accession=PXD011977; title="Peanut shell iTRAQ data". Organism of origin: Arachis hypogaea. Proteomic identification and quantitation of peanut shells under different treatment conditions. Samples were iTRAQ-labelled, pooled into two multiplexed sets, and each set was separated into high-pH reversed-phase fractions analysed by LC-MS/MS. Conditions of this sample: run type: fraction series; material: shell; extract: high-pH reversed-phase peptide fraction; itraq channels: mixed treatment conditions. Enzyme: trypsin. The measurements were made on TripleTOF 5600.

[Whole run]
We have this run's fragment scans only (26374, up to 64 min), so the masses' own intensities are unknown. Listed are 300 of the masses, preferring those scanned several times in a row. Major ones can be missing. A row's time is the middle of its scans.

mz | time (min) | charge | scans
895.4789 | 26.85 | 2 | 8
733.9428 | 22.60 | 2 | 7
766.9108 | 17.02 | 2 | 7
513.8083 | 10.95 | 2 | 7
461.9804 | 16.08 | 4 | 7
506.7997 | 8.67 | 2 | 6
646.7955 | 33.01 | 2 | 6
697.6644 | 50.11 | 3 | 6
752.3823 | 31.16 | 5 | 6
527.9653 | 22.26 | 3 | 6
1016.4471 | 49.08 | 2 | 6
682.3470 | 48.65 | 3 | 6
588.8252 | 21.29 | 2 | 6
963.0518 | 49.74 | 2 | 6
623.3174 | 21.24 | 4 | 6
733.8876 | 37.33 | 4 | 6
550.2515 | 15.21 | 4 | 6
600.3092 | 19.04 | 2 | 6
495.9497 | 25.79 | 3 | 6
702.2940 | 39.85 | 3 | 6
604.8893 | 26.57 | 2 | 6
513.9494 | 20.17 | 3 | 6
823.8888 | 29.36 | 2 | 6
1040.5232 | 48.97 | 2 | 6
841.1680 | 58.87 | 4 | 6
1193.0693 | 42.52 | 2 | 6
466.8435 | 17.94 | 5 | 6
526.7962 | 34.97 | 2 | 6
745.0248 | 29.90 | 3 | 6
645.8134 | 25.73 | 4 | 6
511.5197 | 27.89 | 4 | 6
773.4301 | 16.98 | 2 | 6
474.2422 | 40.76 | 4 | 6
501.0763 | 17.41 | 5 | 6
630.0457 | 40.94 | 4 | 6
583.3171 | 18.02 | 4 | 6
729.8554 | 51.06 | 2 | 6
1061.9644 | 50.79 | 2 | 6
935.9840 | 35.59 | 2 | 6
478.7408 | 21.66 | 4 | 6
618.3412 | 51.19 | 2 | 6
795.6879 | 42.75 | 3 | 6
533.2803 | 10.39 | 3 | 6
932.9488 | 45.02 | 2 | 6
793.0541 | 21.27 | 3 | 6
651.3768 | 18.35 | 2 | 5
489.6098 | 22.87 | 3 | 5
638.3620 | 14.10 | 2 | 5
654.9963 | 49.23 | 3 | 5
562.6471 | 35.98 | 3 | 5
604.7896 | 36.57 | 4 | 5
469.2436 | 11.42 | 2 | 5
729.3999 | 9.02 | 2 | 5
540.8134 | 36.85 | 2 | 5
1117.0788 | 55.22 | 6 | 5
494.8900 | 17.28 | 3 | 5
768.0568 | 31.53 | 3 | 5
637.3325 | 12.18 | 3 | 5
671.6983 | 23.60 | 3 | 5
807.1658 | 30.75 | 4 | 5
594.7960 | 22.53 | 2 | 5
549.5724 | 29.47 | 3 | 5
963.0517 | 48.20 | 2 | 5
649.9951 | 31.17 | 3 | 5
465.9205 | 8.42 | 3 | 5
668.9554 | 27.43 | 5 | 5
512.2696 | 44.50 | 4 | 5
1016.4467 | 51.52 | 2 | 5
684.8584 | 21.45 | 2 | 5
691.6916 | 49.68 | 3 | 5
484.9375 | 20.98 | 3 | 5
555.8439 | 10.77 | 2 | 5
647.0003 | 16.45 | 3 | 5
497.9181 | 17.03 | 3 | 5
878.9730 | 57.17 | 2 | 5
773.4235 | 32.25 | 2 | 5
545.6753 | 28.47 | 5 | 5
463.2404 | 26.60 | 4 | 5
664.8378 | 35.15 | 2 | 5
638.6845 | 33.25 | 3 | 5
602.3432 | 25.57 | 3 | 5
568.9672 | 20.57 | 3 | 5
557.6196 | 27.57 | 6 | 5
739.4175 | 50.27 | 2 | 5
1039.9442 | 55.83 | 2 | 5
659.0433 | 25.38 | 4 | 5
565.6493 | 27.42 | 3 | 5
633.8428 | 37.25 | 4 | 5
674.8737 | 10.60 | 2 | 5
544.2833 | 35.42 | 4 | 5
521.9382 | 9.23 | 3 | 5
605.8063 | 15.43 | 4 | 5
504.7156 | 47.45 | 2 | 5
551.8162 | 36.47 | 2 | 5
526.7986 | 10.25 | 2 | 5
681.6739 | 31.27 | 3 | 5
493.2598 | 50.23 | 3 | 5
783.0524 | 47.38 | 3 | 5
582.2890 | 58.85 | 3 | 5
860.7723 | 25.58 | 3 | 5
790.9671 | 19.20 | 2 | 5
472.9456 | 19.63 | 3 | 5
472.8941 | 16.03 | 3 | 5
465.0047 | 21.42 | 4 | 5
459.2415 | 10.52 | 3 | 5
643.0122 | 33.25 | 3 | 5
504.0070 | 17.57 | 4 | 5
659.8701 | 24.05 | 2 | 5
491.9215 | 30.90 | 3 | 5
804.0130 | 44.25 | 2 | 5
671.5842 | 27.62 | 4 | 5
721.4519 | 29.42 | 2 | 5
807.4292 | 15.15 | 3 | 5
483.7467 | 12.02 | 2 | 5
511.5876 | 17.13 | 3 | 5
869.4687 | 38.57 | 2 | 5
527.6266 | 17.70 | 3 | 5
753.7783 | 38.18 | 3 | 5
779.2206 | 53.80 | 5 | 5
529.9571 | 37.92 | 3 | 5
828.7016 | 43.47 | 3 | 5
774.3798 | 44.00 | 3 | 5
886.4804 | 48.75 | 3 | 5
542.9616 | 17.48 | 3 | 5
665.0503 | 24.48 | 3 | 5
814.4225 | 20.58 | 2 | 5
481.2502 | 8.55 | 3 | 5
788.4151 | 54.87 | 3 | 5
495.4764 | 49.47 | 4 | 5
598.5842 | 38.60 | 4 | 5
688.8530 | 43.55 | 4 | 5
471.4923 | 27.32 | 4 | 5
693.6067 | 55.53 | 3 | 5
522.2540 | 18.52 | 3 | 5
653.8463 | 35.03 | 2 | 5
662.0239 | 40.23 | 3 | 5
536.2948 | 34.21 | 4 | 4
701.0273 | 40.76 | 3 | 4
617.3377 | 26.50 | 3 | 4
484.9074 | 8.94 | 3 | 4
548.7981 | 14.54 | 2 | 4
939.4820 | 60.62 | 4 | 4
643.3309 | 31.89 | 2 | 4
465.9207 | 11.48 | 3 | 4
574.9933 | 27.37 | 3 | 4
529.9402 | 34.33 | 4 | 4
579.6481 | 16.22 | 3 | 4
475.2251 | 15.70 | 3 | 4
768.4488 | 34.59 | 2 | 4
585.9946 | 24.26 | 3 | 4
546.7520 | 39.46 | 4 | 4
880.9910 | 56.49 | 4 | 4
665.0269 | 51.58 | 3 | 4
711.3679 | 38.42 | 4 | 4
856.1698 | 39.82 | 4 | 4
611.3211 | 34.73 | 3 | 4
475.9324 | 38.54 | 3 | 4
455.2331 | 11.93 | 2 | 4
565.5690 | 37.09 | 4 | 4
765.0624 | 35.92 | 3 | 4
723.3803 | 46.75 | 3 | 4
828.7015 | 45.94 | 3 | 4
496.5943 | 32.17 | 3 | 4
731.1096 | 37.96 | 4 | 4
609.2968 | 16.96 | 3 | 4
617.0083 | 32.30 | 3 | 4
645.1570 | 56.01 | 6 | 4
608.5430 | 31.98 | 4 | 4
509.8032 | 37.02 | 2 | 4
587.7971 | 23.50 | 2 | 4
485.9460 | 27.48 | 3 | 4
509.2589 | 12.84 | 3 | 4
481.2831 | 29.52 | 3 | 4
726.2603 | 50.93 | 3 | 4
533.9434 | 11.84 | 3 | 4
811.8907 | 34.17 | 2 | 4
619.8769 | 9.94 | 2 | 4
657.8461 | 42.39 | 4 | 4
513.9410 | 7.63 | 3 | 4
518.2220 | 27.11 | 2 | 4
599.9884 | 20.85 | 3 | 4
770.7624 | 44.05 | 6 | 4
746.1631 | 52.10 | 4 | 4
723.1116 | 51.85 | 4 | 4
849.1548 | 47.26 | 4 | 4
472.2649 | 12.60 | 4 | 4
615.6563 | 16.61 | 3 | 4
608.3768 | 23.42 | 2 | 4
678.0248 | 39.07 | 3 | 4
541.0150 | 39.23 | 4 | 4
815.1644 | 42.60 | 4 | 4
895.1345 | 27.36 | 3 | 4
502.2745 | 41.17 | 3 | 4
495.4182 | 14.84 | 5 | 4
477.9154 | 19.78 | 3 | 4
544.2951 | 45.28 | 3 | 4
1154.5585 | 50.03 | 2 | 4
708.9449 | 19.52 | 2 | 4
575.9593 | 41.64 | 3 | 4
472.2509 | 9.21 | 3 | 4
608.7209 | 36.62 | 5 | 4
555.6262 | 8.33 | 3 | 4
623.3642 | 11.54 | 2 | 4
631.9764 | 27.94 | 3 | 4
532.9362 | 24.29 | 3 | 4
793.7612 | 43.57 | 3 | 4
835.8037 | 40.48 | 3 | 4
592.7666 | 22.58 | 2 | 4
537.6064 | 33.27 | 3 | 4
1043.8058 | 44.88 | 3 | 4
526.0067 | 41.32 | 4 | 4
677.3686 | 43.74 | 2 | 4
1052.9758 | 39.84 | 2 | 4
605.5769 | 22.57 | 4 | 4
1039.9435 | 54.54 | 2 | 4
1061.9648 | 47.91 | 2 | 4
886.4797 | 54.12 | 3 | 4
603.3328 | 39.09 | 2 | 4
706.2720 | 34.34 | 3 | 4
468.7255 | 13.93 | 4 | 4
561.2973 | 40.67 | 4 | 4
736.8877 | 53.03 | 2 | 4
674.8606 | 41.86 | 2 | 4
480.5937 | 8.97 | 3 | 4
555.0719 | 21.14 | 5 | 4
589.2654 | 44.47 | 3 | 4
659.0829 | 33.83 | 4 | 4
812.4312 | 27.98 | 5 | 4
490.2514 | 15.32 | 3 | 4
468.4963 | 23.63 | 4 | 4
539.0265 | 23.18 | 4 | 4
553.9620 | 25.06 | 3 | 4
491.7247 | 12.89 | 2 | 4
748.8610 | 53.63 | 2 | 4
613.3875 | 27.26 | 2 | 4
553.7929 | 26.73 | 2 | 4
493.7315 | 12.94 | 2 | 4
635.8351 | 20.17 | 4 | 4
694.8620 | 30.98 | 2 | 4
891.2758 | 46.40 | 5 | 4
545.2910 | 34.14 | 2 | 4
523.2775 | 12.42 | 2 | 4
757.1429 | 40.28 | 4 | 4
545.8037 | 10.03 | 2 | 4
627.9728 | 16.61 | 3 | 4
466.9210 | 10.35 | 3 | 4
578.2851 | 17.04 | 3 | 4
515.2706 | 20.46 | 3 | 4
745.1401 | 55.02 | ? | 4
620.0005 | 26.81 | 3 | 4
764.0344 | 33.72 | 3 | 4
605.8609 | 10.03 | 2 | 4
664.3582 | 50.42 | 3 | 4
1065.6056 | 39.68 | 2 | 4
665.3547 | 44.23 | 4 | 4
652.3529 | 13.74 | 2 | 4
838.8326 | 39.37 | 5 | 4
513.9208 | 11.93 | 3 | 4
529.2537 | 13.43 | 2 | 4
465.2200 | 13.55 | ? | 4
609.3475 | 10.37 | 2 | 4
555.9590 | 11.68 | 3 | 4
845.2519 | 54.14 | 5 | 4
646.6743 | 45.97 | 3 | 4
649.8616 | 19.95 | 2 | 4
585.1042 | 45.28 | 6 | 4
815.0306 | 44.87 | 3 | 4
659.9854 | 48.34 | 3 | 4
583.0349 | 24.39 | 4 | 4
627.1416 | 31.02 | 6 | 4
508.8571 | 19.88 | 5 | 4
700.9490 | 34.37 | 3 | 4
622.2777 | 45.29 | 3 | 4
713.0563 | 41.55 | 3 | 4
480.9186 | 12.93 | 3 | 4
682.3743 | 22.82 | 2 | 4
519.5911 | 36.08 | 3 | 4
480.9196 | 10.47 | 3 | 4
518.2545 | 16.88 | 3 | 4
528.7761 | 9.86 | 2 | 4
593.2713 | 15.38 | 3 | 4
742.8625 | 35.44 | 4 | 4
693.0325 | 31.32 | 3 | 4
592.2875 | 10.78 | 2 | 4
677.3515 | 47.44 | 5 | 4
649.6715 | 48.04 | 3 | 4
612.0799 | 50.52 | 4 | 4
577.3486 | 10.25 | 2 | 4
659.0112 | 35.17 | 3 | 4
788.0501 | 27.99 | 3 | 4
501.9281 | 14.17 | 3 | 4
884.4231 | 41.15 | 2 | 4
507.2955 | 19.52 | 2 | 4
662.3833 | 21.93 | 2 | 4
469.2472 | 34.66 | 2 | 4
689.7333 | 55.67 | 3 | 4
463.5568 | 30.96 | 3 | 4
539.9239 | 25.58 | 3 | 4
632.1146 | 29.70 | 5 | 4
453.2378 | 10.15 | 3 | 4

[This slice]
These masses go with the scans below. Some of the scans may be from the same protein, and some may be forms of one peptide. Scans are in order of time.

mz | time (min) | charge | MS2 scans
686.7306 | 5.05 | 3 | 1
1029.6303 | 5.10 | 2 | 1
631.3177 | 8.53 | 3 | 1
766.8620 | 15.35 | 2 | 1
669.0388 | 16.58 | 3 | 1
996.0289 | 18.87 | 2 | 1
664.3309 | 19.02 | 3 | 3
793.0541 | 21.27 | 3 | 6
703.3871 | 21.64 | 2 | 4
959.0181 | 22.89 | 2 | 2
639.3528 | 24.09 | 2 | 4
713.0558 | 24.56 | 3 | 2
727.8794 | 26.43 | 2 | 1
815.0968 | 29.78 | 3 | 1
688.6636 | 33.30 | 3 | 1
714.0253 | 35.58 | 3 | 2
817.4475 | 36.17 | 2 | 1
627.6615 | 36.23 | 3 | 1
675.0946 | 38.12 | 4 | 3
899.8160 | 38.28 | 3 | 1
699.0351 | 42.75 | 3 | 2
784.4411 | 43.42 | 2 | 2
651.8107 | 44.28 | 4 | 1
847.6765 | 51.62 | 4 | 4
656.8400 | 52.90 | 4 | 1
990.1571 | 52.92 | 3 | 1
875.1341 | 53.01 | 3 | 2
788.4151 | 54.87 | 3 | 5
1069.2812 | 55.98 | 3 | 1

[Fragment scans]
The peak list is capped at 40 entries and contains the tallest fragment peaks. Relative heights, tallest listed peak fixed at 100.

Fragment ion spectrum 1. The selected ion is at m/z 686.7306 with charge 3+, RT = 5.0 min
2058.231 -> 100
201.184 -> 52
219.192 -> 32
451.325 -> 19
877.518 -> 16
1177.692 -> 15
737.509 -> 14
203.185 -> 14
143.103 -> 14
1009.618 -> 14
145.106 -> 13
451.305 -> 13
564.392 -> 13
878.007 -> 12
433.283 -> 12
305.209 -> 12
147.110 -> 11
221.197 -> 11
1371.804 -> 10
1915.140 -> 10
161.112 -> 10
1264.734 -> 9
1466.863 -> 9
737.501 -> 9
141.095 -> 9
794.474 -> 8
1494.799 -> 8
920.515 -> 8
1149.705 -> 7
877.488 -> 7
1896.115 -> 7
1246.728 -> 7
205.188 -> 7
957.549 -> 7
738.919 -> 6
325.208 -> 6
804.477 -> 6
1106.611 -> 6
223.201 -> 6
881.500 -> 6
Suggested sequence: (itraq8)-K(itraq8)QSGPASTEIK(itraq8) 0.99
From: Protein disulfide-isomerase (Ahy_A07g033739, A0A445C9Y8)
Labelled peaks: tag ion at 305.21 | b2(2+) at 433.28 | y1 at 451.33 | y2 at 564.39 | b1 at 737.51 | b9-18(2+) at 738.92 | y4 at 794.47 | b10(2+) at 804.48 | y5 at 881.50 | b4 at 1009.62 | y8 at 1106.61 | a6 at 1149.71 | b6 at 1177.69 | b7-18 at 1246.73 | b7 at 1264.73 | b9 at 1494.80

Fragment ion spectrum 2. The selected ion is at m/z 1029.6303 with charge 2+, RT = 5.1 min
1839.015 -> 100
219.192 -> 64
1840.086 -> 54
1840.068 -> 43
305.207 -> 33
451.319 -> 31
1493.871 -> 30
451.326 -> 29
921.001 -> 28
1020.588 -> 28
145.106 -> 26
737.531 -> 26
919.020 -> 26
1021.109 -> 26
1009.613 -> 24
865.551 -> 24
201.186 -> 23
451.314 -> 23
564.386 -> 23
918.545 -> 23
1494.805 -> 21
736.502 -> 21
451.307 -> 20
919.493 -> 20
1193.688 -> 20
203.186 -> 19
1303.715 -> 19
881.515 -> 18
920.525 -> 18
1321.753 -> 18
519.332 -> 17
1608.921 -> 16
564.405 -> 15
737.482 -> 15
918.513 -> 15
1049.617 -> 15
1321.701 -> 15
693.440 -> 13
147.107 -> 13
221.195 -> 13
The same neutral mass as scan 1, in a different charge state and at about the same time. Recurring here: scan 1's b4, y1, y2 and y5.
Suggested sequence: (itraq8)-K(itraq8)QSGPASTEIK(itraq8) 0.99
From: Protein disulfide-isomerase (Ahy_A07g033739, A0A445C9Y8)
Labelled peaks: y1 at 451.32 | y2 at 564.41 | y3 at 693.44 | y5 at 881.52 | b4 at 1009.61 | prec-17(2+) at 1021.11 | y7 at 1049.62 | y9 at 1193.69 | y10-18 at 1303.72 | y10 at 1321.70

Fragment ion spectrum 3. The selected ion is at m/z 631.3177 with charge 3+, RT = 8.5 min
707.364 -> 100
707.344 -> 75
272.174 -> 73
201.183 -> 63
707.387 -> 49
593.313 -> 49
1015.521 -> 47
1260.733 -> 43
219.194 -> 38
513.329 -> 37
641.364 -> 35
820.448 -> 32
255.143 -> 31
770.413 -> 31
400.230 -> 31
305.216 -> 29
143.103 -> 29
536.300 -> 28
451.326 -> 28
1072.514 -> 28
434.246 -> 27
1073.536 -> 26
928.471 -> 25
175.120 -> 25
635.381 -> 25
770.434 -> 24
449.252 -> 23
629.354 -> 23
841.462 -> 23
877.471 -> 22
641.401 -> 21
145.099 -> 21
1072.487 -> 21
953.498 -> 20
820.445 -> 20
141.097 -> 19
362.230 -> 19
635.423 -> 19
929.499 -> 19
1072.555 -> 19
Suggested sequence: (itraq8)-GSSGNLGSSAEQIQPR 0.99
From: HTH La-type RNA-binding domain-containing protein (Ahy_A07g031547, A0A445C499)
Labelled peaks: y1 at 175.12 | y2-17 at 255.14 | y2 at 272.17 | tag ion at 305.22 | b1 at 362.23 | y3 at 400.23 | b3 at 536.30 | b4 at 593.31 | y5 at 641.36 | b5 at 707.36 | y6 at 770.41 | b6 at 820.45 | y7 at 841.46 | b7 at 877.47 | y8 at 928.47 | y9 at 1015.52 | y10 at 1072.56

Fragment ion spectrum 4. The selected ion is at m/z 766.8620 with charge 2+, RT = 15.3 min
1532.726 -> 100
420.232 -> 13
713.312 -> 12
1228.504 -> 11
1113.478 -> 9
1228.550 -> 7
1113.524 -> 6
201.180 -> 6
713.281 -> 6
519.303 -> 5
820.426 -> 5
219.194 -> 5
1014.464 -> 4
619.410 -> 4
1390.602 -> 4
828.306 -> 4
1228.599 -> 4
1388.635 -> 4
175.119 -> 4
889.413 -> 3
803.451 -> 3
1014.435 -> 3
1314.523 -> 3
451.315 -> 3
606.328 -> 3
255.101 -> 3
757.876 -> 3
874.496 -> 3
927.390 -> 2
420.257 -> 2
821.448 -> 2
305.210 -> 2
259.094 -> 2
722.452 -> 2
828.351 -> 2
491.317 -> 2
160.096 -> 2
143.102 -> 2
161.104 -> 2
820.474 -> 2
Suggested sequence: (itraq8)-DVSVDGFC(cam)SSR 0.99
From: Protein EXORDIUM-like 2 (Ahy_B10g101235, A0A444WZ15)
Labelled peaks: y1 at 175.12 | tag ion at 305.21 | b1 at 420.23 | a2 at 491.32 | b2 at 519.30 | b3 at 606.33 | y6 at 713.31 | prec-18(2+) at 757.88 | b5 at 820.43 | y7 at 828.31 | y8 at 927.39 | y9 at 1014.44 | y10 at 1113.48 | prec at 1532.73

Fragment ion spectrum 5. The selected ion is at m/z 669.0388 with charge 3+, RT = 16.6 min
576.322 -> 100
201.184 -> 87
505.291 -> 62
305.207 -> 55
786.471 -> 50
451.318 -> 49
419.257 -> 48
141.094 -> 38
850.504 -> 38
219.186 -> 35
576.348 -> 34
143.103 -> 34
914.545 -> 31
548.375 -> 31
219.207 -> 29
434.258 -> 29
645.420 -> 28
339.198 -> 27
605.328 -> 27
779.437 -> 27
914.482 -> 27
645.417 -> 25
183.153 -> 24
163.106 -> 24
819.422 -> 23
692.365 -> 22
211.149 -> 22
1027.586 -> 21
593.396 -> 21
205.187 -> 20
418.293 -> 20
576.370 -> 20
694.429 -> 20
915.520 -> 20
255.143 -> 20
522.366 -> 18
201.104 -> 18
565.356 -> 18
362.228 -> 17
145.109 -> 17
Suggested sequence: (itraq8)-EAAPLQIQAGEAAK(itraq8) 0.99
From: UTP--glucose-1-phosphate uridylyltransferase (Ahy_A09g042924, A0A445BH44)
Labelled peaks: b1 at 434.26 | y1 at 451.32 | b2 at 505.29 | y2 at 522.37 | b3 at 576.32 | y3-17 at 576.37 | y3 at 593.40 | b5 at 786.47 | y6 at 850.50 | b6 at 914.55

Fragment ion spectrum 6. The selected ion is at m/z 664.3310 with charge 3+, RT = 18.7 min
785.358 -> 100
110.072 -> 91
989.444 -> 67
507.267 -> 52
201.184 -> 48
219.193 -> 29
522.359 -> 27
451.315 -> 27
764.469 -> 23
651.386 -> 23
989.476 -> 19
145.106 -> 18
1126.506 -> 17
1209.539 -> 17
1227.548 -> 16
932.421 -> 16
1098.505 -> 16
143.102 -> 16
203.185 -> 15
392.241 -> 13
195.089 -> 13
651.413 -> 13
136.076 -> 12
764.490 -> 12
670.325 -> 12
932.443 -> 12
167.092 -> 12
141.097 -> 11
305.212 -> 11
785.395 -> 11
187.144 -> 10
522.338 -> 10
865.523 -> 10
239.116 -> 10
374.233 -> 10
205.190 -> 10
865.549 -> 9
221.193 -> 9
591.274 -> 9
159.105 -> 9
Suggested sequence: (itraq8)-SDYDFGHTLEAK(itraq8) 0.99
From: Protein disulfide-isomerase (Ahy_A07g033739, A0A445C9Y8)
Labelled peaks: imm. H at 110.07 | imm. Y at 136.08 | tag ion at 305.21 | y4-17(2+) at 374.23 | b1 at 392.24 | y1 at 451.32 | b2 at 507.27 | y3 at 651.39 | b3 at 670.33 | y4 at 764.47 | b4 at 785.36 | y5 at 865.52 | b5 at 932.42 | b6 at 989.44 | a7 at 1098.51 | b7 at 1126.51 | b8-18 at 1209.54 | b8 at 1227.55

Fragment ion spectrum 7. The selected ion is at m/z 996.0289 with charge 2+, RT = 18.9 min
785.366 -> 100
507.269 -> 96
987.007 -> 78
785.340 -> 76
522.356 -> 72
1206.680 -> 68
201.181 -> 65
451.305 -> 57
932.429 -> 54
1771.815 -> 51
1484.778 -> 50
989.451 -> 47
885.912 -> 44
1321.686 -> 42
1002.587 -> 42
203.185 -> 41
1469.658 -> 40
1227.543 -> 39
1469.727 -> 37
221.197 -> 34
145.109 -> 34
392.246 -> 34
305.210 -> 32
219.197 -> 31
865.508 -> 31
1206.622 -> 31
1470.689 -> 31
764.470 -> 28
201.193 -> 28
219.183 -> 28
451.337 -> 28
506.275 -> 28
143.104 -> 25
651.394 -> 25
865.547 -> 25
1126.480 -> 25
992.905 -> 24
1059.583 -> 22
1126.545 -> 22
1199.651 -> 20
The same neutral mass as scan 6, at another charge and at about the same time. Shared peaks include that scan's b1, b2, b4, b5, b6, b8, y3 and y4.
Suggested sequence: (itraq8)-SDYDFGHTLEAK(itraq8) 0.99
From: Protein disulfide-isomerase (Ahy_A07g033739, A0A445C9Y8)
Labelled peaks: tag ion at 305.21 | b1 at 392.25 | b2 at 507.27 | y2 at 522.36 | y3 at 651.39 | y4 at 764.47 | b4 at 785.37 | y5 at 865.55 | b5 at 932.43 | prec-18(2+) at 987.01 | b6 at 989.45 | y6 at 1002.59 | y8 at 1206.68 | b8 at 1227.54 | y9 at 1321.69 | b10 at 1469.66 | y10 at 1484.78

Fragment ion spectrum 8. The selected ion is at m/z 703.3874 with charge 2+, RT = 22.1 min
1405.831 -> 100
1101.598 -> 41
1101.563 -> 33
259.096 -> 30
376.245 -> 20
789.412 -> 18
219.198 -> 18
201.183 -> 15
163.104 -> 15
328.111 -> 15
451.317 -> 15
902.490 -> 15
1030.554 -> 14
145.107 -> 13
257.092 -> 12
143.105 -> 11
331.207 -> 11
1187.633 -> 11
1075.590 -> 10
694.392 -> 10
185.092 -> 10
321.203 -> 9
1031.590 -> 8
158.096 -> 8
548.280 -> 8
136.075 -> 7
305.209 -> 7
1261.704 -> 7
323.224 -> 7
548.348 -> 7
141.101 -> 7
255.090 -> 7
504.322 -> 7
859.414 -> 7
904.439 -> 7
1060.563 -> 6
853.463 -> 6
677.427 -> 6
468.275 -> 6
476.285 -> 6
Suggested sequence: (itraq8)-AQILESEGVR 0.90
From: a variant or close relative of Band 7 domain-containing protein (Ahy_A02g009817, A0A445EIG7)
Labelled peaks: tag ion at 305.21 | y3 at 331.21 | b1 at 376.25 | prec-18(2+) at 694.39 | y7 at 789.41 | y8 at 902.49 | y9 at 1030.55 | b7 at 1075.59

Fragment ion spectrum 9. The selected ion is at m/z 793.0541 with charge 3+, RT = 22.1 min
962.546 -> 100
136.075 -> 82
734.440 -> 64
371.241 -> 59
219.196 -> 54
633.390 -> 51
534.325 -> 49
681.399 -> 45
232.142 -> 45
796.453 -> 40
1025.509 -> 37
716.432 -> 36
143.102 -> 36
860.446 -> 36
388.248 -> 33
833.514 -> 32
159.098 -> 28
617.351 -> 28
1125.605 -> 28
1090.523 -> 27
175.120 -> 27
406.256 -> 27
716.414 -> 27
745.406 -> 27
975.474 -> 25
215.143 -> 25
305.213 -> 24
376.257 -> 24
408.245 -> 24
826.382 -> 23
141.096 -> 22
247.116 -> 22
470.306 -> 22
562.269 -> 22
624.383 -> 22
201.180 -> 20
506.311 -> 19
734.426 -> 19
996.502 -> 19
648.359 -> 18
Suggested sequence: (itraq8)-TQVTVEYYNDN(deam)GAM(ox)VPVR 0.98
From: S-adenosylmethionine synthase (Ahy_B06g080772, A0A444YIX8)
Labelled peaks: imm. Y at 136.08 | y1 at 175.12 | tag ion at 305.21 | y3 at 371.24 | b1 at 406.26 | y4 at 470.31 | b2 at 534.33 | y5 at 617.35 | y6-64 at 624.38 | b3 at 633.39 | b4-18 at 716.43 | b4 at 734.44 | y7 at 745.41 | b5 at 833.51 | y8 at 860.45 | b6 at 962.55 | y9 at 975.47 | y10-64 at 1025.51 | b7 at 1125.61

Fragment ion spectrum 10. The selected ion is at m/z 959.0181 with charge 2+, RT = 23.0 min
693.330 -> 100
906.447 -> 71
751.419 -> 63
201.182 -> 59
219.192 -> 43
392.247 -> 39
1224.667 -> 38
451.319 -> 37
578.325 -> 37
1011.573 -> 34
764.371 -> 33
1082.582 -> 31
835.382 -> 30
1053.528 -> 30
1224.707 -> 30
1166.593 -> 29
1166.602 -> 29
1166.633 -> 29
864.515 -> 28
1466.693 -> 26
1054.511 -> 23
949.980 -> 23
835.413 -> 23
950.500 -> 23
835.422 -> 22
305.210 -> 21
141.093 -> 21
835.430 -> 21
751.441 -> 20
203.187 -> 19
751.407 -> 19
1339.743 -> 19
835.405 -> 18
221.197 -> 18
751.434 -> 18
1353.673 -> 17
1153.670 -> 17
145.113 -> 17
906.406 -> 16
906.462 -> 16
Suggested sequence: (itraq8)-SADDAAAFIGENK(itraq8) 0.99
From: Protein disulfide-isomerase (Ahy_A07g033739, A0A445C9Y8)
Labelled peaks: b1 at 392.25 | y1 at 451.32 | b4 at 693.33 | y4 at 751.42 | b5 at 764.37 | b6 at 835.41 | y5 at 864.52 | b7 at 906.45 | prec-17(2+) at 950.50 | y6 at 1011.57 | b8 at 1053.53 | y8 at 1153.67 | b9 at 1166.60 | y9 at 1224.71 | b12 at 1466.69

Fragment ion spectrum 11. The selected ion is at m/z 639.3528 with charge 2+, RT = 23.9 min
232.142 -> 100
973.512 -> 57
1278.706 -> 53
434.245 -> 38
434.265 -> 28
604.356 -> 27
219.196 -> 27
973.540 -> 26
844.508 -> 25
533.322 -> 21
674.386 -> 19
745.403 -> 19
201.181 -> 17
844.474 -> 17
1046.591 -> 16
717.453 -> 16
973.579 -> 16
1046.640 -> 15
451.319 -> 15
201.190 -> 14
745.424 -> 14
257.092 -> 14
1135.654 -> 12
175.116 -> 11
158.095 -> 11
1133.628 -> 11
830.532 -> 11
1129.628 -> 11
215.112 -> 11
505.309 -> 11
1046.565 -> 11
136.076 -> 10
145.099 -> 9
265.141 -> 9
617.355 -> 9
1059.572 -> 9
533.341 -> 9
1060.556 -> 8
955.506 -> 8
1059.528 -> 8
Suggested sequence: (itraq8)-EVALLTDGR 0.99
From: dihydroxy-acid dehydratase (Ahy_A04g021271, A0A445DJW8)
Labelled peaks: y1-17 at 158.10 | y1 at 175.12 | y2-17 at 215.11 | y2 at 232.14 | b2 at 533.32 | b3 at 604.36 | y6 at 674.39 | b4 at 717.45 | y7 at 745.42 | b5 at 830.53 | y8 at 844.47 | b7 at 1046.59

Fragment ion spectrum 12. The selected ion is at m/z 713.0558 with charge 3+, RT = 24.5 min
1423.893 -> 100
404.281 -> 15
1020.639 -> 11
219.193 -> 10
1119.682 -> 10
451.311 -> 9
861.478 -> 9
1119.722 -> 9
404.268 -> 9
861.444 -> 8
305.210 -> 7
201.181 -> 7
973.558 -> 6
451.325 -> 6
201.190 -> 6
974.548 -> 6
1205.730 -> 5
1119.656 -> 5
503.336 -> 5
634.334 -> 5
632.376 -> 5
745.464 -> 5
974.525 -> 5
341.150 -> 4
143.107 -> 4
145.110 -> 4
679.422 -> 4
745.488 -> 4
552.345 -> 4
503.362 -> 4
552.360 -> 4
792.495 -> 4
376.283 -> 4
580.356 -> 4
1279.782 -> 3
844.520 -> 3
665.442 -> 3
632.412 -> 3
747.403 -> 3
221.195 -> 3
Suggested sequence: (itraq8)-EEAINIPDQSAITK(itraq8) 0.90
From: Band 7 domain-containing protein (Ahy_A02g009817, A0A445EIG7)
Labelled peaks: tag ion at 305.21 | y1 at 451.33 | y2 at 552.36 | b3 at 634.33 | y3 at 665.44 | b5 at 861.48 | b6 at 974.55

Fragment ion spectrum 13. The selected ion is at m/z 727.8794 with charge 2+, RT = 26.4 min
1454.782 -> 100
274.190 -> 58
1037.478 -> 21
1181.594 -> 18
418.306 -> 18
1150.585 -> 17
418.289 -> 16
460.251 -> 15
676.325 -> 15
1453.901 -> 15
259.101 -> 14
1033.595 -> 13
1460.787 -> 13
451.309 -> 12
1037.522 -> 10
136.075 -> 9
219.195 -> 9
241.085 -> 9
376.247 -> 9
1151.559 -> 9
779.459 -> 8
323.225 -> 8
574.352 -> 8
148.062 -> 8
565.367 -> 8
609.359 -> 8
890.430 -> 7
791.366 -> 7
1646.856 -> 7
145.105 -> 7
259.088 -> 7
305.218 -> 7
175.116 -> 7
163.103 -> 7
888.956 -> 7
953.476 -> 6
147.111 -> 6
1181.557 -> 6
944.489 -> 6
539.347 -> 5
Suggested sequence: (itraq8)-IFVDTDADVR 0.99
From: Uridine kinase (Ahy_B01g052006, A0A445ANC7)
Labelled peaks: y1 at 175.12 | y2 at 274.19 | b1 at 418.29 | y4 at 460.25 | b2 at 565.37 | y6 at 676.33 | b4 at 779.46 | y7 at 791.37 | y8 at 890.43 | y9 at 1037.48 | b8 at 1181.59 | prec at 1454.78

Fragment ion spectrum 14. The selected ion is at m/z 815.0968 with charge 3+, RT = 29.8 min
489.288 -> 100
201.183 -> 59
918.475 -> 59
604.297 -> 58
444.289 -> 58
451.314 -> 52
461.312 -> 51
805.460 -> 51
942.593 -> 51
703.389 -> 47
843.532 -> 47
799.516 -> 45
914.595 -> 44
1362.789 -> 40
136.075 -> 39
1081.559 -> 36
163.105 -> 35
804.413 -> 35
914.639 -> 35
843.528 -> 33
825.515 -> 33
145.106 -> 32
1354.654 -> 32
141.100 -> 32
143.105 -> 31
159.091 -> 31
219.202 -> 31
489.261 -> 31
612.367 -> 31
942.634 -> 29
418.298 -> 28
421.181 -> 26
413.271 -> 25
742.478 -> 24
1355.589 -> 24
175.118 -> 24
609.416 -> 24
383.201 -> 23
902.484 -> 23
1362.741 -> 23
Suggested sequence: (itraq8)-RPALTVFGTDYNTVDGTGVR 0.90
From: UDP-glucose 4-epimerase (Ahy_A05g024723, A0A445D6H5)
Labelled peaks: imm. Y at 136.08 | y1 at 175.12 | b5-18(2+) at 413.27 | b1 at 461.31 | y6 at 604.30 | b3-17 at 612.37 | b4 at 742.48 | y8 at 804.41 | b5-18 at 825.52 | b5 at 843.53 | y9 at 918.48 | b6 at 942.59 | b10 at 1362.79

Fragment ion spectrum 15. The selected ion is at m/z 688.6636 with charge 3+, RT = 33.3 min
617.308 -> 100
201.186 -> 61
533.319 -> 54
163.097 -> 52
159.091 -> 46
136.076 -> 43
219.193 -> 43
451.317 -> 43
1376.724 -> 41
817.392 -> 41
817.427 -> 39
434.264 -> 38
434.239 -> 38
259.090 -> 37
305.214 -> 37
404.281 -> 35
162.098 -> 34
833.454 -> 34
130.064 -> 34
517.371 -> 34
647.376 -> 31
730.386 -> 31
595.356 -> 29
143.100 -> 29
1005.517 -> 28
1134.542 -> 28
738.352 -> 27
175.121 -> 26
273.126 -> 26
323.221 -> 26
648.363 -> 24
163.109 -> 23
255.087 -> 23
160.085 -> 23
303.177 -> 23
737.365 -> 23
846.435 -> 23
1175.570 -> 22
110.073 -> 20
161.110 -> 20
Suggested sequence: (itraq8)-EVNWGDELSLGEQQR 0.99
From: ABC transporter D family member (Ahy_A03g010598, A0A445DMU5)
Labelled peaks: imm. W at 159.09 | y1 at 175.12 | y2 at 303.18 | tag ion at 305.21 | b1 at 434.26 | b2 at 533.32 | y5 at 617.31 | b3 at 647.38 | y6 at 730.39 | y7 at 817.43 | b4 at 833.45 | b6 at 1005.52 | b7 at 1134.54

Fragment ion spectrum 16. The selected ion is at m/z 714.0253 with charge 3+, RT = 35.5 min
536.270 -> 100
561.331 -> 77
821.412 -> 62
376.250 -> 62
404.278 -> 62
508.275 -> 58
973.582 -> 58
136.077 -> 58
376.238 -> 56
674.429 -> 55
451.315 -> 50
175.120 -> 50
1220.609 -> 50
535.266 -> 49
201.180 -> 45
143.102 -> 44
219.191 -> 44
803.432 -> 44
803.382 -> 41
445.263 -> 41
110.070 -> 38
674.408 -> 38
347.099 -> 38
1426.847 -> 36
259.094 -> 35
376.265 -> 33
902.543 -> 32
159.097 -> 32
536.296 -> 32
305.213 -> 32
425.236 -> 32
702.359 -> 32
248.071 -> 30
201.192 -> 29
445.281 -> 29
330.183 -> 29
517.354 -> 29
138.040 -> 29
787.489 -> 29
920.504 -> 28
Suggested sequence: (itraq8)-AC(cam)PSTVSC(cam)ADIITLATR 0.99
From: Peroxidase (Ahy_B06g083929, A0A444YQU9)
Labelled peaks: y1 at 175.12 | tag ion at 305.21 | y3-17 at 330.18 | C(cam)AD internal at 347.10 | b1 at 376.25 | a2 at 508.28 | b2 at 536.27 | y5 at 561.33 | y6 at 674.43 | b4-18 at 702.36 | y7 at 787.49 | b5 at 821.41 | y8 at 902.54 | y9 at 973.58 | y11 at 1220.61

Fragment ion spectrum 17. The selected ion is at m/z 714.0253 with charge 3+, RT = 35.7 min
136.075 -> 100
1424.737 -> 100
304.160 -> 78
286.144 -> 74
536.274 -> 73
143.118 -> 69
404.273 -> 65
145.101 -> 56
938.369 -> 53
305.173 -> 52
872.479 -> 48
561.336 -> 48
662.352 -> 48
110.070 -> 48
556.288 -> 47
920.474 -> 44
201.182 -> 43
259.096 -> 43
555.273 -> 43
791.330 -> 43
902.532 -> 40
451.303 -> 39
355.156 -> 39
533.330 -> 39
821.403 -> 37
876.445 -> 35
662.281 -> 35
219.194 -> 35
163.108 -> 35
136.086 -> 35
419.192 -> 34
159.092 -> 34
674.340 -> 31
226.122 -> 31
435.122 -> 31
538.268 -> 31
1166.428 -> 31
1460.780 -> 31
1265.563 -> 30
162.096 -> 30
Same precursor as scan 16 and at about the same time. Recurring here: that scan's b2, b5, y5 and y8.
Suggested sequence: (itraq8)-AC(cam)PSTVSC(cam)ADIITLATR 0.90
From: Peroxidase (Ahy_B06g083929, A0A444YQU9)
Labelled peaks: b2 at 536.27 | y5 at 561.34 | b5 at 821.40 | y8 at 902.53 | b6 at 920.47

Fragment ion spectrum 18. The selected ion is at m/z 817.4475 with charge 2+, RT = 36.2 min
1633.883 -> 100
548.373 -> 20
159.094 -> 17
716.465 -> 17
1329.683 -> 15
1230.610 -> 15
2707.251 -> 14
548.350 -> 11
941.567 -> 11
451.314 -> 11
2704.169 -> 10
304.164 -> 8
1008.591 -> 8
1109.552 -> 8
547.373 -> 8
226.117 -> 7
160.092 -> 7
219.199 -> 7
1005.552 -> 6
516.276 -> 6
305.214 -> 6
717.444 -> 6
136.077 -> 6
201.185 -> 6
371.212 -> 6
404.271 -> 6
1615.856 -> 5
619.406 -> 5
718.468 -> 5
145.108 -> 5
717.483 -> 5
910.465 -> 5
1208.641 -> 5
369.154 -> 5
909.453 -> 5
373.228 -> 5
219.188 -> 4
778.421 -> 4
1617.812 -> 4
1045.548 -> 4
Suggested sequence: (itraq8)-VNMENLIQNVR 0.90
From: Putative carbohydrate esterase (Ahy_B09g099961, A0A444XVD5)
Labelled peaks: tag ion at 305.21 | b4 at 778.42 | b6 at 1005.55 | y10 at 1230.61

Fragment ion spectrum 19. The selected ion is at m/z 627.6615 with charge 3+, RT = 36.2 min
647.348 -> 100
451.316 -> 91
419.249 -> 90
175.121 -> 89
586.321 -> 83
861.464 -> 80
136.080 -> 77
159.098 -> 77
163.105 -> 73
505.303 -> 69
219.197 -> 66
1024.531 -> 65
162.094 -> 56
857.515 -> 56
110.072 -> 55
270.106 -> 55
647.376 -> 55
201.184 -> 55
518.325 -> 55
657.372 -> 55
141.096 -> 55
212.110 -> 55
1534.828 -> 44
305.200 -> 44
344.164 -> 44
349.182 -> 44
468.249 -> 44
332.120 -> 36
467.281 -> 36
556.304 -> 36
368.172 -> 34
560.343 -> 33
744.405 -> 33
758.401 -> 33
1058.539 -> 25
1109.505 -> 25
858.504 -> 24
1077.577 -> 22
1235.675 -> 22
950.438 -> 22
Suggested sequence: (itraq8)-NVEPIYGFASGGPLR 0.99
From: TATA box binding protein associated factor (TAF) histone-like fold domain-containing protein (Ahy_A04g017182, A0A445DA92)
Labelled peaks: y1 at 175.12 | b1 at 419.25 | b2 at 518.33 | y6 at 586.32 | b3 at 647.38 | y7 at 657.37 | b4 at 744.41 | b5 at 857.52 | y9 at 861.46 | y10 at 1024.53 | b7 at 1077.58

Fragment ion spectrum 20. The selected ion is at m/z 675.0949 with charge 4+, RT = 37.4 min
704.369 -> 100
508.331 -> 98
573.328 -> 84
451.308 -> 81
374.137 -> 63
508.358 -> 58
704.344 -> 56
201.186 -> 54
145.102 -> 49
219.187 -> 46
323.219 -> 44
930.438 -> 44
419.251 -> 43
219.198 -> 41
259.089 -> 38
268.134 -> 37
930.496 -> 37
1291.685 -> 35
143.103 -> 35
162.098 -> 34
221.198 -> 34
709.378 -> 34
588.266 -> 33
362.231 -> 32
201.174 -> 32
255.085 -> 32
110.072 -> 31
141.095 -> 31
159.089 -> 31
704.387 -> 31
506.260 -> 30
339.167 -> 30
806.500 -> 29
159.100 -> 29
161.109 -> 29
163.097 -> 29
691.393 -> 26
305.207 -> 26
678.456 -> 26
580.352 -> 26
Suggested sequence: (itraq8)-GGPGMPEM(ox)LTPTSAIMGAGLGK(itraq8) 0.55; or (itraq8)-GGPGMPEMLTPTSAIM(ox)GAGLGK(itraq8) 0.35
The site of the modification is ambiguous.
From: dihydroxy-acid dehydratase (Ahy_A04g021271, A0A445DJW8)
Labelled peaks (best match): b1 at 362.23 | PEM(ox) internal at 374.14 | b2 at 419.25 | y1 at 451.31 | y2 at 508.33 | b4 at 573.33 | PEM(ox)LT internal at 588.27 | y4 at 678.46 | b5 at 704.37 | y6 at 806.50

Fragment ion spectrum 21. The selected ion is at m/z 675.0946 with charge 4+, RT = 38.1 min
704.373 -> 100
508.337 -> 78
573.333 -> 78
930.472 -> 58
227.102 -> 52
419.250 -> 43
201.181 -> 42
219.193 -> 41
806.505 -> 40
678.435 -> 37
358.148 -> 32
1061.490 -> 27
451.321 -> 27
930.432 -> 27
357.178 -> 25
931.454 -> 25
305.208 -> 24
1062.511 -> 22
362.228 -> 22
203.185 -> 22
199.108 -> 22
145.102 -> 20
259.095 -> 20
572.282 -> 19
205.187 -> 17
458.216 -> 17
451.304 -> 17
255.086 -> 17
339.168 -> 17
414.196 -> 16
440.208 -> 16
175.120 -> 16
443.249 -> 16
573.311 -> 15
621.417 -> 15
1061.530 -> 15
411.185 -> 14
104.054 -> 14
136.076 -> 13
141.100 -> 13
Suggested sequence: (itraq8)-GGPGMPEMLTPTSAIM(ox)GAGLGK(itraq8) 0.90; or (itraq8)-GGPGMPEM(ox)LTPTSAIMGAGLGK(itraq8) 0.10
The site of the modification is ambiguous.
From: dihydroxy-acid dehydratase (Ahy_A04g021271, A0A445DJW8)
Labelled peaks (best match): imm. M at 104.05 | TP internal at 199.11 | PE internal at 227.10 | b1 at 362.23 | b2 at 419.25 | y1 at 451.32 | y2 at 508.34 | b4 at 573.33 | y3 at 621.42 | y4 at 678.44 | b5 at 704.37 | y6 at 806.51 | b7 at 930.47 | b8 at 1061.49

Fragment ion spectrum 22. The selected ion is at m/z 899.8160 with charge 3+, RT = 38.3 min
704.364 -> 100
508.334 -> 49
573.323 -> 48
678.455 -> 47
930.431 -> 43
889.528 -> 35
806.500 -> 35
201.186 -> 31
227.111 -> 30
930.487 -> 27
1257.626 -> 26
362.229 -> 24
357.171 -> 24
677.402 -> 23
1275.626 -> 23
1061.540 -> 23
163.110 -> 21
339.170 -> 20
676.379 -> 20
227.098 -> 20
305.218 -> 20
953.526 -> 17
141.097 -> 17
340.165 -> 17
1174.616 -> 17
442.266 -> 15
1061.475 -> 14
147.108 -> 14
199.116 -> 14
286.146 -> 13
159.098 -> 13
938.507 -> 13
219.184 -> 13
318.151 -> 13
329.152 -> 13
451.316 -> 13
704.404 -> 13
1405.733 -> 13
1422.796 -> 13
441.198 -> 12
The same neutral mass as scan 21, at another charge and at about the same time. Shared peaks include that scan's b1, b4, b5, b8, y1, y2 and y6.
Suggested sequence: (itraq8)-GGPGMPEMLTPTSAIM(ox)GAGLGK(itraq8) 0.90
From: dihydroxy-acid dehydratase (Ahy_A04g021271, A0A445DJW8)
Labelled peaks: PTSA internal at 357.17 | b1 at 362.23 | y1 at 451.32 | y2 at 508.33 | b4 at 573.32 | y4 at 678.46 | b5 at 704.36 | y6 at 806.50 | y7-64 at 889.53 | y7 at 953.53 | b8 at 1061.48 | b10-18 at 1257.63 | b10 at 1275.63 | y12-17 at 1405.73 | y12 at 1422.80

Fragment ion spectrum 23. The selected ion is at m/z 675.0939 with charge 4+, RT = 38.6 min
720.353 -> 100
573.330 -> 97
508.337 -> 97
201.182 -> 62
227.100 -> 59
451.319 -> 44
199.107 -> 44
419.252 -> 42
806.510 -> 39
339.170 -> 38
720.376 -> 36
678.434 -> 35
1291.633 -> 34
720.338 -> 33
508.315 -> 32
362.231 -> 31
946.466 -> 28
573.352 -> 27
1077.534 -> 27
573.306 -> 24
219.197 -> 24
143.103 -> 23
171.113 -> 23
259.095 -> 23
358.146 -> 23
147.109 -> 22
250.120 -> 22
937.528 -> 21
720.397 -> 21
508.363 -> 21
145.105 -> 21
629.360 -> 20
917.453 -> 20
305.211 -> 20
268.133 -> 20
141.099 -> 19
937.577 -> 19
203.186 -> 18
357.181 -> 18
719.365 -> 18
The same precursor as scan 21. A modification may sit on another residue here, which would move the fragments between the two sites. The peaks in common include that scan's b1, b2, b4, y1, y2, y4 and y6.
Suggested sequence: (itraq8)-GGPGM(ox)PEMLTPTSAIMGAGLGK(itraq8) 0.98
From: dihydroxy-acid dehydratase (Ahy_A04g021271, A0A445DJW8)
Labelled peaks: tag ion at 305.21 | PEM internal at 358.15 | b1 at 362.23 | b2 at 419.25 | y1 at 451.32 | y2 at 508.34 | b4 at 573.33 | y4 at 678.43 | b5 at 720.38 | y6 at 806.51 | y7 at 937.53 | b7 at 946.47 | b10 at 1291.63

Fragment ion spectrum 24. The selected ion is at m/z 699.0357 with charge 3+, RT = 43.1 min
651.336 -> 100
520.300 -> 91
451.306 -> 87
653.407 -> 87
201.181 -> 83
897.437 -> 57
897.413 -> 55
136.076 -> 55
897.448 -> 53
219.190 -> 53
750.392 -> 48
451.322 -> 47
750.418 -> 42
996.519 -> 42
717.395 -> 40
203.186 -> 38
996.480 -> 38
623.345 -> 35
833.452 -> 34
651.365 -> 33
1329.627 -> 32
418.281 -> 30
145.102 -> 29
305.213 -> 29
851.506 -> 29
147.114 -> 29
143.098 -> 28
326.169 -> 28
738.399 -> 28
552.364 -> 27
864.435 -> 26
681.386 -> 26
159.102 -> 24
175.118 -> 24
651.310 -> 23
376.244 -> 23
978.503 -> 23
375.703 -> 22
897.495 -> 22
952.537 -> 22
Suggested sequence: (itraq8)-TNMVM(ox)VFGEITTK(itraq8) 0.99
From: S-adenosylmethionine synthase (Ahy_B06g080772, A0A444YIX8)
Labelled peaks: tag ion at 305.21 | y1 at 451.32 | b2 at 520.30 | y2 at 552.36 | a3 at 623.35 | b3 at 651.34 | y3 at 653.41 | b4 at 750.42 | b5-64 at 833.45 | b5 at 897.45 | b6-18 at 978.50 | b6 at 996.52 | b9 at 1329.63

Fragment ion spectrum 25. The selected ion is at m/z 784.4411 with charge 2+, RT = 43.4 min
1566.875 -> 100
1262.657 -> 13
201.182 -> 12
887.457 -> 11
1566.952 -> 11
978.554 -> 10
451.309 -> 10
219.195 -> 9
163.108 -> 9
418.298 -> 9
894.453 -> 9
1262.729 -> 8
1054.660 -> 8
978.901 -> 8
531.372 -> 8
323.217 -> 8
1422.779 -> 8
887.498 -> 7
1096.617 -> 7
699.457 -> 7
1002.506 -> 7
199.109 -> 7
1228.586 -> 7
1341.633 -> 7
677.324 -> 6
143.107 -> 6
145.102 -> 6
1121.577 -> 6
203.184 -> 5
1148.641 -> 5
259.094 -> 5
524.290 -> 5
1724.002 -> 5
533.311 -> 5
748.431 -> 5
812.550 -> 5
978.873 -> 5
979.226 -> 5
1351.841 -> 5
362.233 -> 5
Suggested sequence: (itraq8)-GSLSTVEGILMR via the M+1 peak 0.50
From: Zinc finger ZPR1-type domain-containing protein (Ahy_A04g020243, A0A445DHB3), if the peptide is right
Labelled peaks: b1 at 362.23 | b7 at 978.55 | b9 at 1148.64 | prec at 1566.88

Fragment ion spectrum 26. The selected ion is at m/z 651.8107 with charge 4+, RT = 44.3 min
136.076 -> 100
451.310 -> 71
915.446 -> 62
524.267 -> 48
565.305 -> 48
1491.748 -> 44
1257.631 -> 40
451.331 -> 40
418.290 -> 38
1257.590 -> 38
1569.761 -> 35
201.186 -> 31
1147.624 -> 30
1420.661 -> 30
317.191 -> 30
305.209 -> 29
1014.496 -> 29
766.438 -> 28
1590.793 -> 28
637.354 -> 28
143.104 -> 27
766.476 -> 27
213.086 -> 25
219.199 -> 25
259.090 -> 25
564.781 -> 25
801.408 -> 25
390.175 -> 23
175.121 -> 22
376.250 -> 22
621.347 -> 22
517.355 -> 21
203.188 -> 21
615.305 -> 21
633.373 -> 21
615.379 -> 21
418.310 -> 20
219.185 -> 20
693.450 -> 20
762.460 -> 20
Suggested sequence: (itraq8)-TLHDHGYEYAVVDYLWYR 0.90
From: Alpha-galactosidase (Ahy_B10g101837, A0A444X0K5)
Labelled peaks: imm. Y at 136.08 | y1 at 175.12 | y3 at 524.27 | y4 at 637.35 | y6 at 915.45 | b8 at 1257.63 | b10 at 1491.75 | b11 at 1590.79

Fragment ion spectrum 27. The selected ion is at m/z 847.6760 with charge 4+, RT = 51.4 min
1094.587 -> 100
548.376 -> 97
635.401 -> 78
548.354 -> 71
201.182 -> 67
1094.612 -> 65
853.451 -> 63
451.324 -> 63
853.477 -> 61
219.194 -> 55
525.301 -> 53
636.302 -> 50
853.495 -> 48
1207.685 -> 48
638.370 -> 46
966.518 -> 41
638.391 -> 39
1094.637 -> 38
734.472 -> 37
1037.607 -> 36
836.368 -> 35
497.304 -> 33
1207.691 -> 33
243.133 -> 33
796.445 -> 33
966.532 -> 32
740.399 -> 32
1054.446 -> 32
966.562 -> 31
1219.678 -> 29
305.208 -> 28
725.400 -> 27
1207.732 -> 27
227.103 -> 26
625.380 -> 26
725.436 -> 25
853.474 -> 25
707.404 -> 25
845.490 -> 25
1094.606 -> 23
Suggested sequence: (itraq8)-DTDMSEAASDDPELALALQLSVADSSK(itraq8) 0.60
From: 26S proteasome non-ATPase regulatory subunit 4 homolog (Ahy_A01g003961, A0A445EUE2), if the peptide is right
Labelled peaks: tag ion at 305.21 | y1 at 451.32 | y3 at 625.38 | b3 at 636.30 | y4 at 740.40 | b5-18 at 836.37 | b7 at 1054.45

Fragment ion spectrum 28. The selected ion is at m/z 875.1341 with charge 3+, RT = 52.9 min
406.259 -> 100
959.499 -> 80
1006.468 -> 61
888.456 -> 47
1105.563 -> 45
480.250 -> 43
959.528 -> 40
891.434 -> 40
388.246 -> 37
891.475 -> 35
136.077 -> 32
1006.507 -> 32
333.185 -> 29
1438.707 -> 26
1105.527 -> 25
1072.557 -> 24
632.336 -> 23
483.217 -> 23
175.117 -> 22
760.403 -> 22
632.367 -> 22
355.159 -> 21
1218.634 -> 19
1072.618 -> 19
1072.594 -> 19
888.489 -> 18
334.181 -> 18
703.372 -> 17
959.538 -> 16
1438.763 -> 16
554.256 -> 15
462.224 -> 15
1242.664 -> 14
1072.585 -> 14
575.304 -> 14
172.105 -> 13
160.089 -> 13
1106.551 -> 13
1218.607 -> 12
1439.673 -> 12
Suggested sequence: (itraq8)-TPEQQALLGYLVDSTQIEGTR 0.99
From: Zinc finger ZPR1-type domain-containing protein (Ahy_A04g020243, A0A445DHB3)
Labelled peaks: imm. Y at 136.08 | y1 at 175.12 | y3 at 333.19 | PEQ internal at 355.16 | b1 at 406.26 | y4 at 462.22 | PEQQ internal at 483.22 | PEQQA internal at 554.26 | y5 at 575.30 | b3 at 632.37 | y6 at 703.37 | b4 at 760.40 | b5 at 888.49 | y8 at 891.43 | b6 at 959.50 | y9 at 1006.47 | b7 at 1072.59 | y10 at 1105.56 | y11 at 1218.63 | y13 at 1438.71

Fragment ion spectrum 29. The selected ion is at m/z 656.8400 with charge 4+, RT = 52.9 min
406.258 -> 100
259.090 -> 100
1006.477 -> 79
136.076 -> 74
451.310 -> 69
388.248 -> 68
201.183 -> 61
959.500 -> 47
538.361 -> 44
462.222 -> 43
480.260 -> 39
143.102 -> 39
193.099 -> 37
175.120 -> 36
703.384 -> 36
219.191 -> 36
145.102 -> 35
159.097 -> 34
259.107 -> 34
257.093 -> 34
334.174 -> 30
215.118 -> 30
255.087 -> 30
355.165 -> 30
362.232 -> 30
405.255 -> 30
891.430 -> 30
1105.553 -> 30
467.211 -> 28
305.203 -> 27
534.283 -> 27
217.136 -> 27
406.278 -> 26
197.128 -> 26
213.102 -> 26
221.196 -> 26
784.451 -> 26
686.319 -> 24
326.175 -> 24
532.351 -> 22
Suggested sequence: (itraq8)-TPEQQALLGYLVDSTQIEGTR via the M+1 peak 0.90
From: Zinc finger ZPR1-type domain-containing protein (Ahy_A04g020243, A0A445DHB3)
Labelled peaks: imm. Y at 136.08 | y1 at 175.12 | LGY internal at 334.17 | b1 at 406.26 | y4 at 462.22 | y6 at 703.38 | b6 at 959.50 | y9 at 1006.48 | y10 at 1105.55

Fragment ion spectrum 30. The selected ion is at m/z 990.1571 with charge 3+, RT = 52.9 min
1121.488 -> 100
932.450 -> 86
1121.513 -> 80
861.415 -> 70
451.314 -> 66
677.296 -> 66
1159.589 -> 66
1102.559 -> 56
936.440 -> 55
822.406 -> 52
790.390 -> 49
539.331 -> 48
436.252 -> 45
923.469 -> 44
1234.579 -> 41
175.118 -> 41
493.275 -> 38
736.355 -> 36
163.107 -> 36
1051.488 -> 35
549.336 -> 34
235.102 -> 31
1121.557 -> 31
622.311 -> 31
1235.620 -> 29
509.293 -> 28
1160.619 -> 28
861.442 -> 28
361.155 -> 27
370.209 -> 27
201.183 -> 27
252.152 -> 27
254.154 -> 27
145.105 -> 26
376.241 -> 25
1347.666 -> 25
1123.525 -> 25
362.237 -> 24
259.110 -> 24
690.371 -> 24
Suggested sequence: (itraq8)-GMENAENAILSGC(cam)SAGGLAAILNC(cam)DR 0.99
From: Pectin acetylesterase (Ahy_B10g100319, A0A444WW60)
Labelled peaks: y1 at 175.12 | b1 at 362.24 | b2 at 493.28 | b3 at 622.31 | y5 at 677.30 | b4 at 736.36 | y6 at 790.39 | y7 at 861.42 | y8 at 932.45 | b6 at 936.44 | y10 at 1102.56 | b8 at 1121.51 | y11 at 1159.59 | b9 at 1234.58 | b10 at 1347.67

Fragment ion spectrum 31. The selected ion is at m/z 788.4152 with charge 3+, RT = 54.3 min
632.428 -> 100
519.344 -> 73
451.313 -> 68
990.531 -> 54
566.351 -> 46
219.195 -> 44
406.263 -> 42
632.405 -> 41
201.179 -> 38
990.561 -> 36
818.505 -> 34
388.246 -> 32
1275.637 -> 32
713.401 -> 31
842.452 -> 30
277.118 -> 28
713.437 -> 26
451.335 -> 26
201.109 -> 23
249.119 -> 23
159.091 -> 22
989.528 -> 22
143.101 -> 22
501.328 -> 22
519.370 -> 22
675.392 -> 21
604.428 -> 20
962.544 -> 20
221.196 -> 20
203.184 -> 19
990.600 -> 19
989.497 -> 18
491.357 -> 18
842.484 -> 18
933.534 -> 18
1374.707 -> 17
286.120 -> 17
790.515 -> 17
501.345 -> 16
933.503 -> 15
Suggested sequence: (itraq8)-TIIWNGPMGVFEFDK(itraq8) via the M+1 peak 0.90
From: Phosphoglycerate kinase (Ahy_A07g035836, A0A445CEI5)
Labelled peaks: imm. W at 159.09 | FE internal at 277.12 | GPM internal at 286.12 | b1 at 406.26 | y1 at 451.31 | a2 at 491.36 | b2-18 at 501.33 | b2 at 519.34 | y2 at 566.35 | a3 at 604.43 | b3 at 632.43 | y3 at 713.40 | a4 at 790.52 | b4 at 818.51 | y4 at 842.45 | y5 at 989.53 | y5 M+1 at 990.53

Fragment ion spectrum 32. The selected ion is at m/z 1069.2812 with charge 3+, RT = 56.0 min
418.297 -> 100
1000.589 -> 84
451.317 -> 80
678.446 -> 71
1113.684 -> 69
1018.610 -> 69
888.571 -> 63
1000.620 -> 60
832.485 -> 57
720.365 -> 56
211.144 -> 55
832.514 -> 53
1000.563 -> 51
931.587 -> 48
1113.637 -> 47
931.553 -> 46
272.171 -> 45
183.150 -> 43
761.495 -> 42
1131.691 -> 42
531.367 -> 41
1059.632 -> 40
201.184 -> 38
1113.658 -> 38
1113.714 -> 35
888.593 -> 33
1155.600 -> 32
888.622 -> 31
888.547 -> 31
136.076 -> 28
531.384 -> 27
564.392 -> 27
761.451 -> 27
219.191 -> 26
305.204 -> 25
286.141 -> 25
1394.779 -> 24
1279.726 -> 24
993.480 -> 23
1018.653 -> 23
Suggested sequence: (itraq8)-LLTEAVSIPIIGDADNGYGNPINLK(itraq8) 0.99
From: Uncharacterized protein (Ahy_A04g017068, A0A445D9V5)
Labelled peaks: imm. Y at 136.08 | IP-28 internal at 183.15 | IP internal at 211.14 | IGD internal at 286.14 | b1 at 418.30 | y1 at 451.32 | b2 at 531.38 | y2 at 564.39 | y3 at 678.45 | b5 at 832.51 | y5 at 888.59 | b6 at 931.59 | b7-18 at 1000.59 | b7 at 1018.61 | y7 at 1059.63 | b8-18 at 1113.68 | b8 at 1131.69 | y9 at 1279.73 | y24(2+) at 1394.78

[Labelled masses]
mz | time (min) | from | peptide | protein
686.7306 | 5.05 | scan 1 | (itraq8)-K(itraq8)QSGPASTEIK(itraq8) | Protein disulfide-isomerase (A0A445C9Y8)
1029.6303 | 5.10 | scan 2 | (itraq8)-K(itraq8)QSGPASTEIK(itraq8) | Protein disulfide-isomerase (A0A445C9Y8)
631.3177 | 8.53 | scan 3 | (itraq8)-GSSGNLGSSAEQIQPR | HTH La-type RNA-binding domain-containing protein (A0A445C499)
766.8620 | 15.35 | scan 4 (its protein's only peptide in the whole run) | (itraq8)-DVSVDGFC(cam)SSR | Protein EXORDIUM-like 2 (A0A444WZ15) (rests on one peptide)
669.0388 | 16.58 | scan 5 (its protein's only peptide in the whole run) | (itraq8)-EAAPLQIQAGEAAK(itraq8) | UTP--glucose-1-phosphate uridylyltransferase (A0A445BH44) (rests on one peptide)
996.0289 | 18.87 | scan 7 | (itraq8)-SDYDFGHTLEAK(itraq8) | Protein disulfide-isomerase (A0A445C9Y8)
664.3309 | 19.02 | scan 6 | (itraq8)-SDYDFGHTLEAK(itraq8) | Protein disulfide-isomerase (A0A445C9Y8)
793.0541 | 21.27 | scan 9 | (itraq8)-TQVTVEYYNDN(deam)GAM(ox)VPVR | S-adenosylmethionine synthase (A0A444YIX8)
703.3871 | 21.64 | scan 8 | (itraq8)-AQILESEGVR | a variant or close relative of Band 7 domain-containing protein (A0A445EIG7)
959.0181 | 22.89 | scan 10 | (itraq8)-SADDAAAFIGENK(itraq8) | Protein disulfide-isomerase (A0A445C9Y8)
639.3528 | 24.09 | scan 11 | (itraq8)-EVALLTDGR | dihydroxy-acid dehydratase (A0A445DJW8)
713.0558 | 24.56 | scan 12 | (itraq8)-EEAINIPDQSAITK(itraq8) | Band 7 domain-containing protein (A0A445EIG7)
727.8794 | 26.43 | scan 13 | (itraq8)-IFVDTDADVR | Uridine kinase (A0A445ANC7)
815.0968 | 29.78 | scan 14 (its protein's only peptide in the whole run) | (itraq8)-RPALTVFGTDYNTVDGTGVR | UDP-glucose 4-epimerase (A0A445D6H5) (rests on one peptide)
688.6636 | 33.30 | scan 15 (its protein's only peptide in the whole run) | (itraq8)-EVNWGDELSLGEQQR | ABC transporter D family member (A0A445DMU5) (rests on one peptide)
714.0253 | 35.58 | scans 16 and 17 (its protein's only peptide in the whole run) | (itraq8)-AC(cam)PSTVSC(cam)ADIITLATR | Peroxidase (A0A444YQU9) (rests on one peptide)
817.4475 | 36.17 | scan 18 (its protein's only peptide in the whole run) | (itraq8)-VNMENLIQNVR | Putative carbohydrate esterase (A0A444XVD5) (rests on one peptide)
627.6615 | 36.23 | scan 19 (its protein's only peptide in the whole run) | (itraq8)-NVEPIYGFASGGPLR | TATA box binding protein associated factor (TAF) histone-like fold domain-containing protein (A0A445DA92) (rests on one peptide)
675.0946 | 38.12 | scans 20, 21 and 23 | (itraq8)-GGPGM(ox)PEMLTPTSAIMGAGLGK(itraq8) | dihydroxy-acid dehydratase (A0A445DJW8)
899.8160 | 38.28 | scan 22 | (itraq8)-GGPGMPEMLTPTSAIM(ox)GAGLGK(itraq8) | dihydroxy-acid dehydratase (A0A445DJW8)
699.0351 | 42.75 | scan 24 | (itraq8)-TNMVM(ox)VFGEITTK(itraq8) | S-adenosylmethionine synthase (A0A444YIX8)
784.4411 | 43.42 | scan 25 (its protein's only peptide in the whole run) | (itraq8)-GSLSTVEGILMR via the M+1 peak (uncertain) | Zinc finger ZPR1-type domain-containing protein (A0A445DHB3), if the peptide is right (rests on one peptide)
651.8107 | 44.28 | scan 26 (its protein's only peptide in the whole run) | (itraq8)-TLHDHGYEYAVVDYLWYR | Alpha-galactosidase (A0A444X0K5) (rests on one peptide)
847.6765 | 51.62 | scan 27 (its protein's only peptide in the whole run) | (itraq8)-DTDMSEAASDDPELALALQLSVADSSK(itraq8) (uncertain) | 26S proteasome non-ATPase regulatory subunit 4 homolog (A0A445EUE2), if the peptide is right (rests on one peptide)
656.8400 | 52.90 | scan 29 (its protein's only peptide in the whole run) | (itraq8)-TPEQQALLGYLVDSTQIEGTR via the M+1 peak | Zinc finger ZPR1-type domain-containing protein (A0A445DHB3) (rests on one peptide)
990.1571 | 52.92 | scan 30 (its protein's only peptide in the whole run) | (itraq8)-GMENAENAILSGC(cam)SAGGLAAILNC(cam)DR | Pectin acetylesterase (A0A444WW60) (rests on one peptide)
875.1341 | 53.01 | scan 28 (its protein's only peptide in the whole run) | (itraq8)-TPEQQALLGYLVDSTQIEGTR | Zinc finger ZPR1-type domain-containing protein (A0A445DHB3) (rests on one peptide)
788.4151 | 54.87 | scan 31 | (itraq8)-TIIWNGPMGVFEFDK(itraq8) via the M+1 peak | Phosphoglycerate kinase (A0A445CEI5)
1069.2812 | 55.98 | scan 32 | (itraq8)-LLTEAVSIPIIGDADNGYGNPINLK(itraq8) | Uncharacterized protein (A0A445D9V5)

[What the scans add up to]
- Scans 1, 2, 6, 7 and 10: 3 peptides of Protein disulfide-isomerase (Ahy_A07g033739, A0A445C9Y8). These scans cover residues 142-165 and 192-203 of its 509 residues.
- Scans 8 and 12: 2 peptides of Band 7 domain-containing protein (Ahy_A02g009817, A0A445EIG7) or of its close relatives.
- Scans 9 and 24: 2 peptides of S-adenosylmethionine synthase (Ahy_B06g080772, A0A444YIX8). These scans cover residues 50-62 and 172-189 of its 394 residues.
- Scans 11, 20, 21, 22 and 23: 2 peptides of dihydroxy-acid dehydratase (Ahy_A04g021271, A0A445DJW8). These scans cover residues 489-519 of its 606 residues.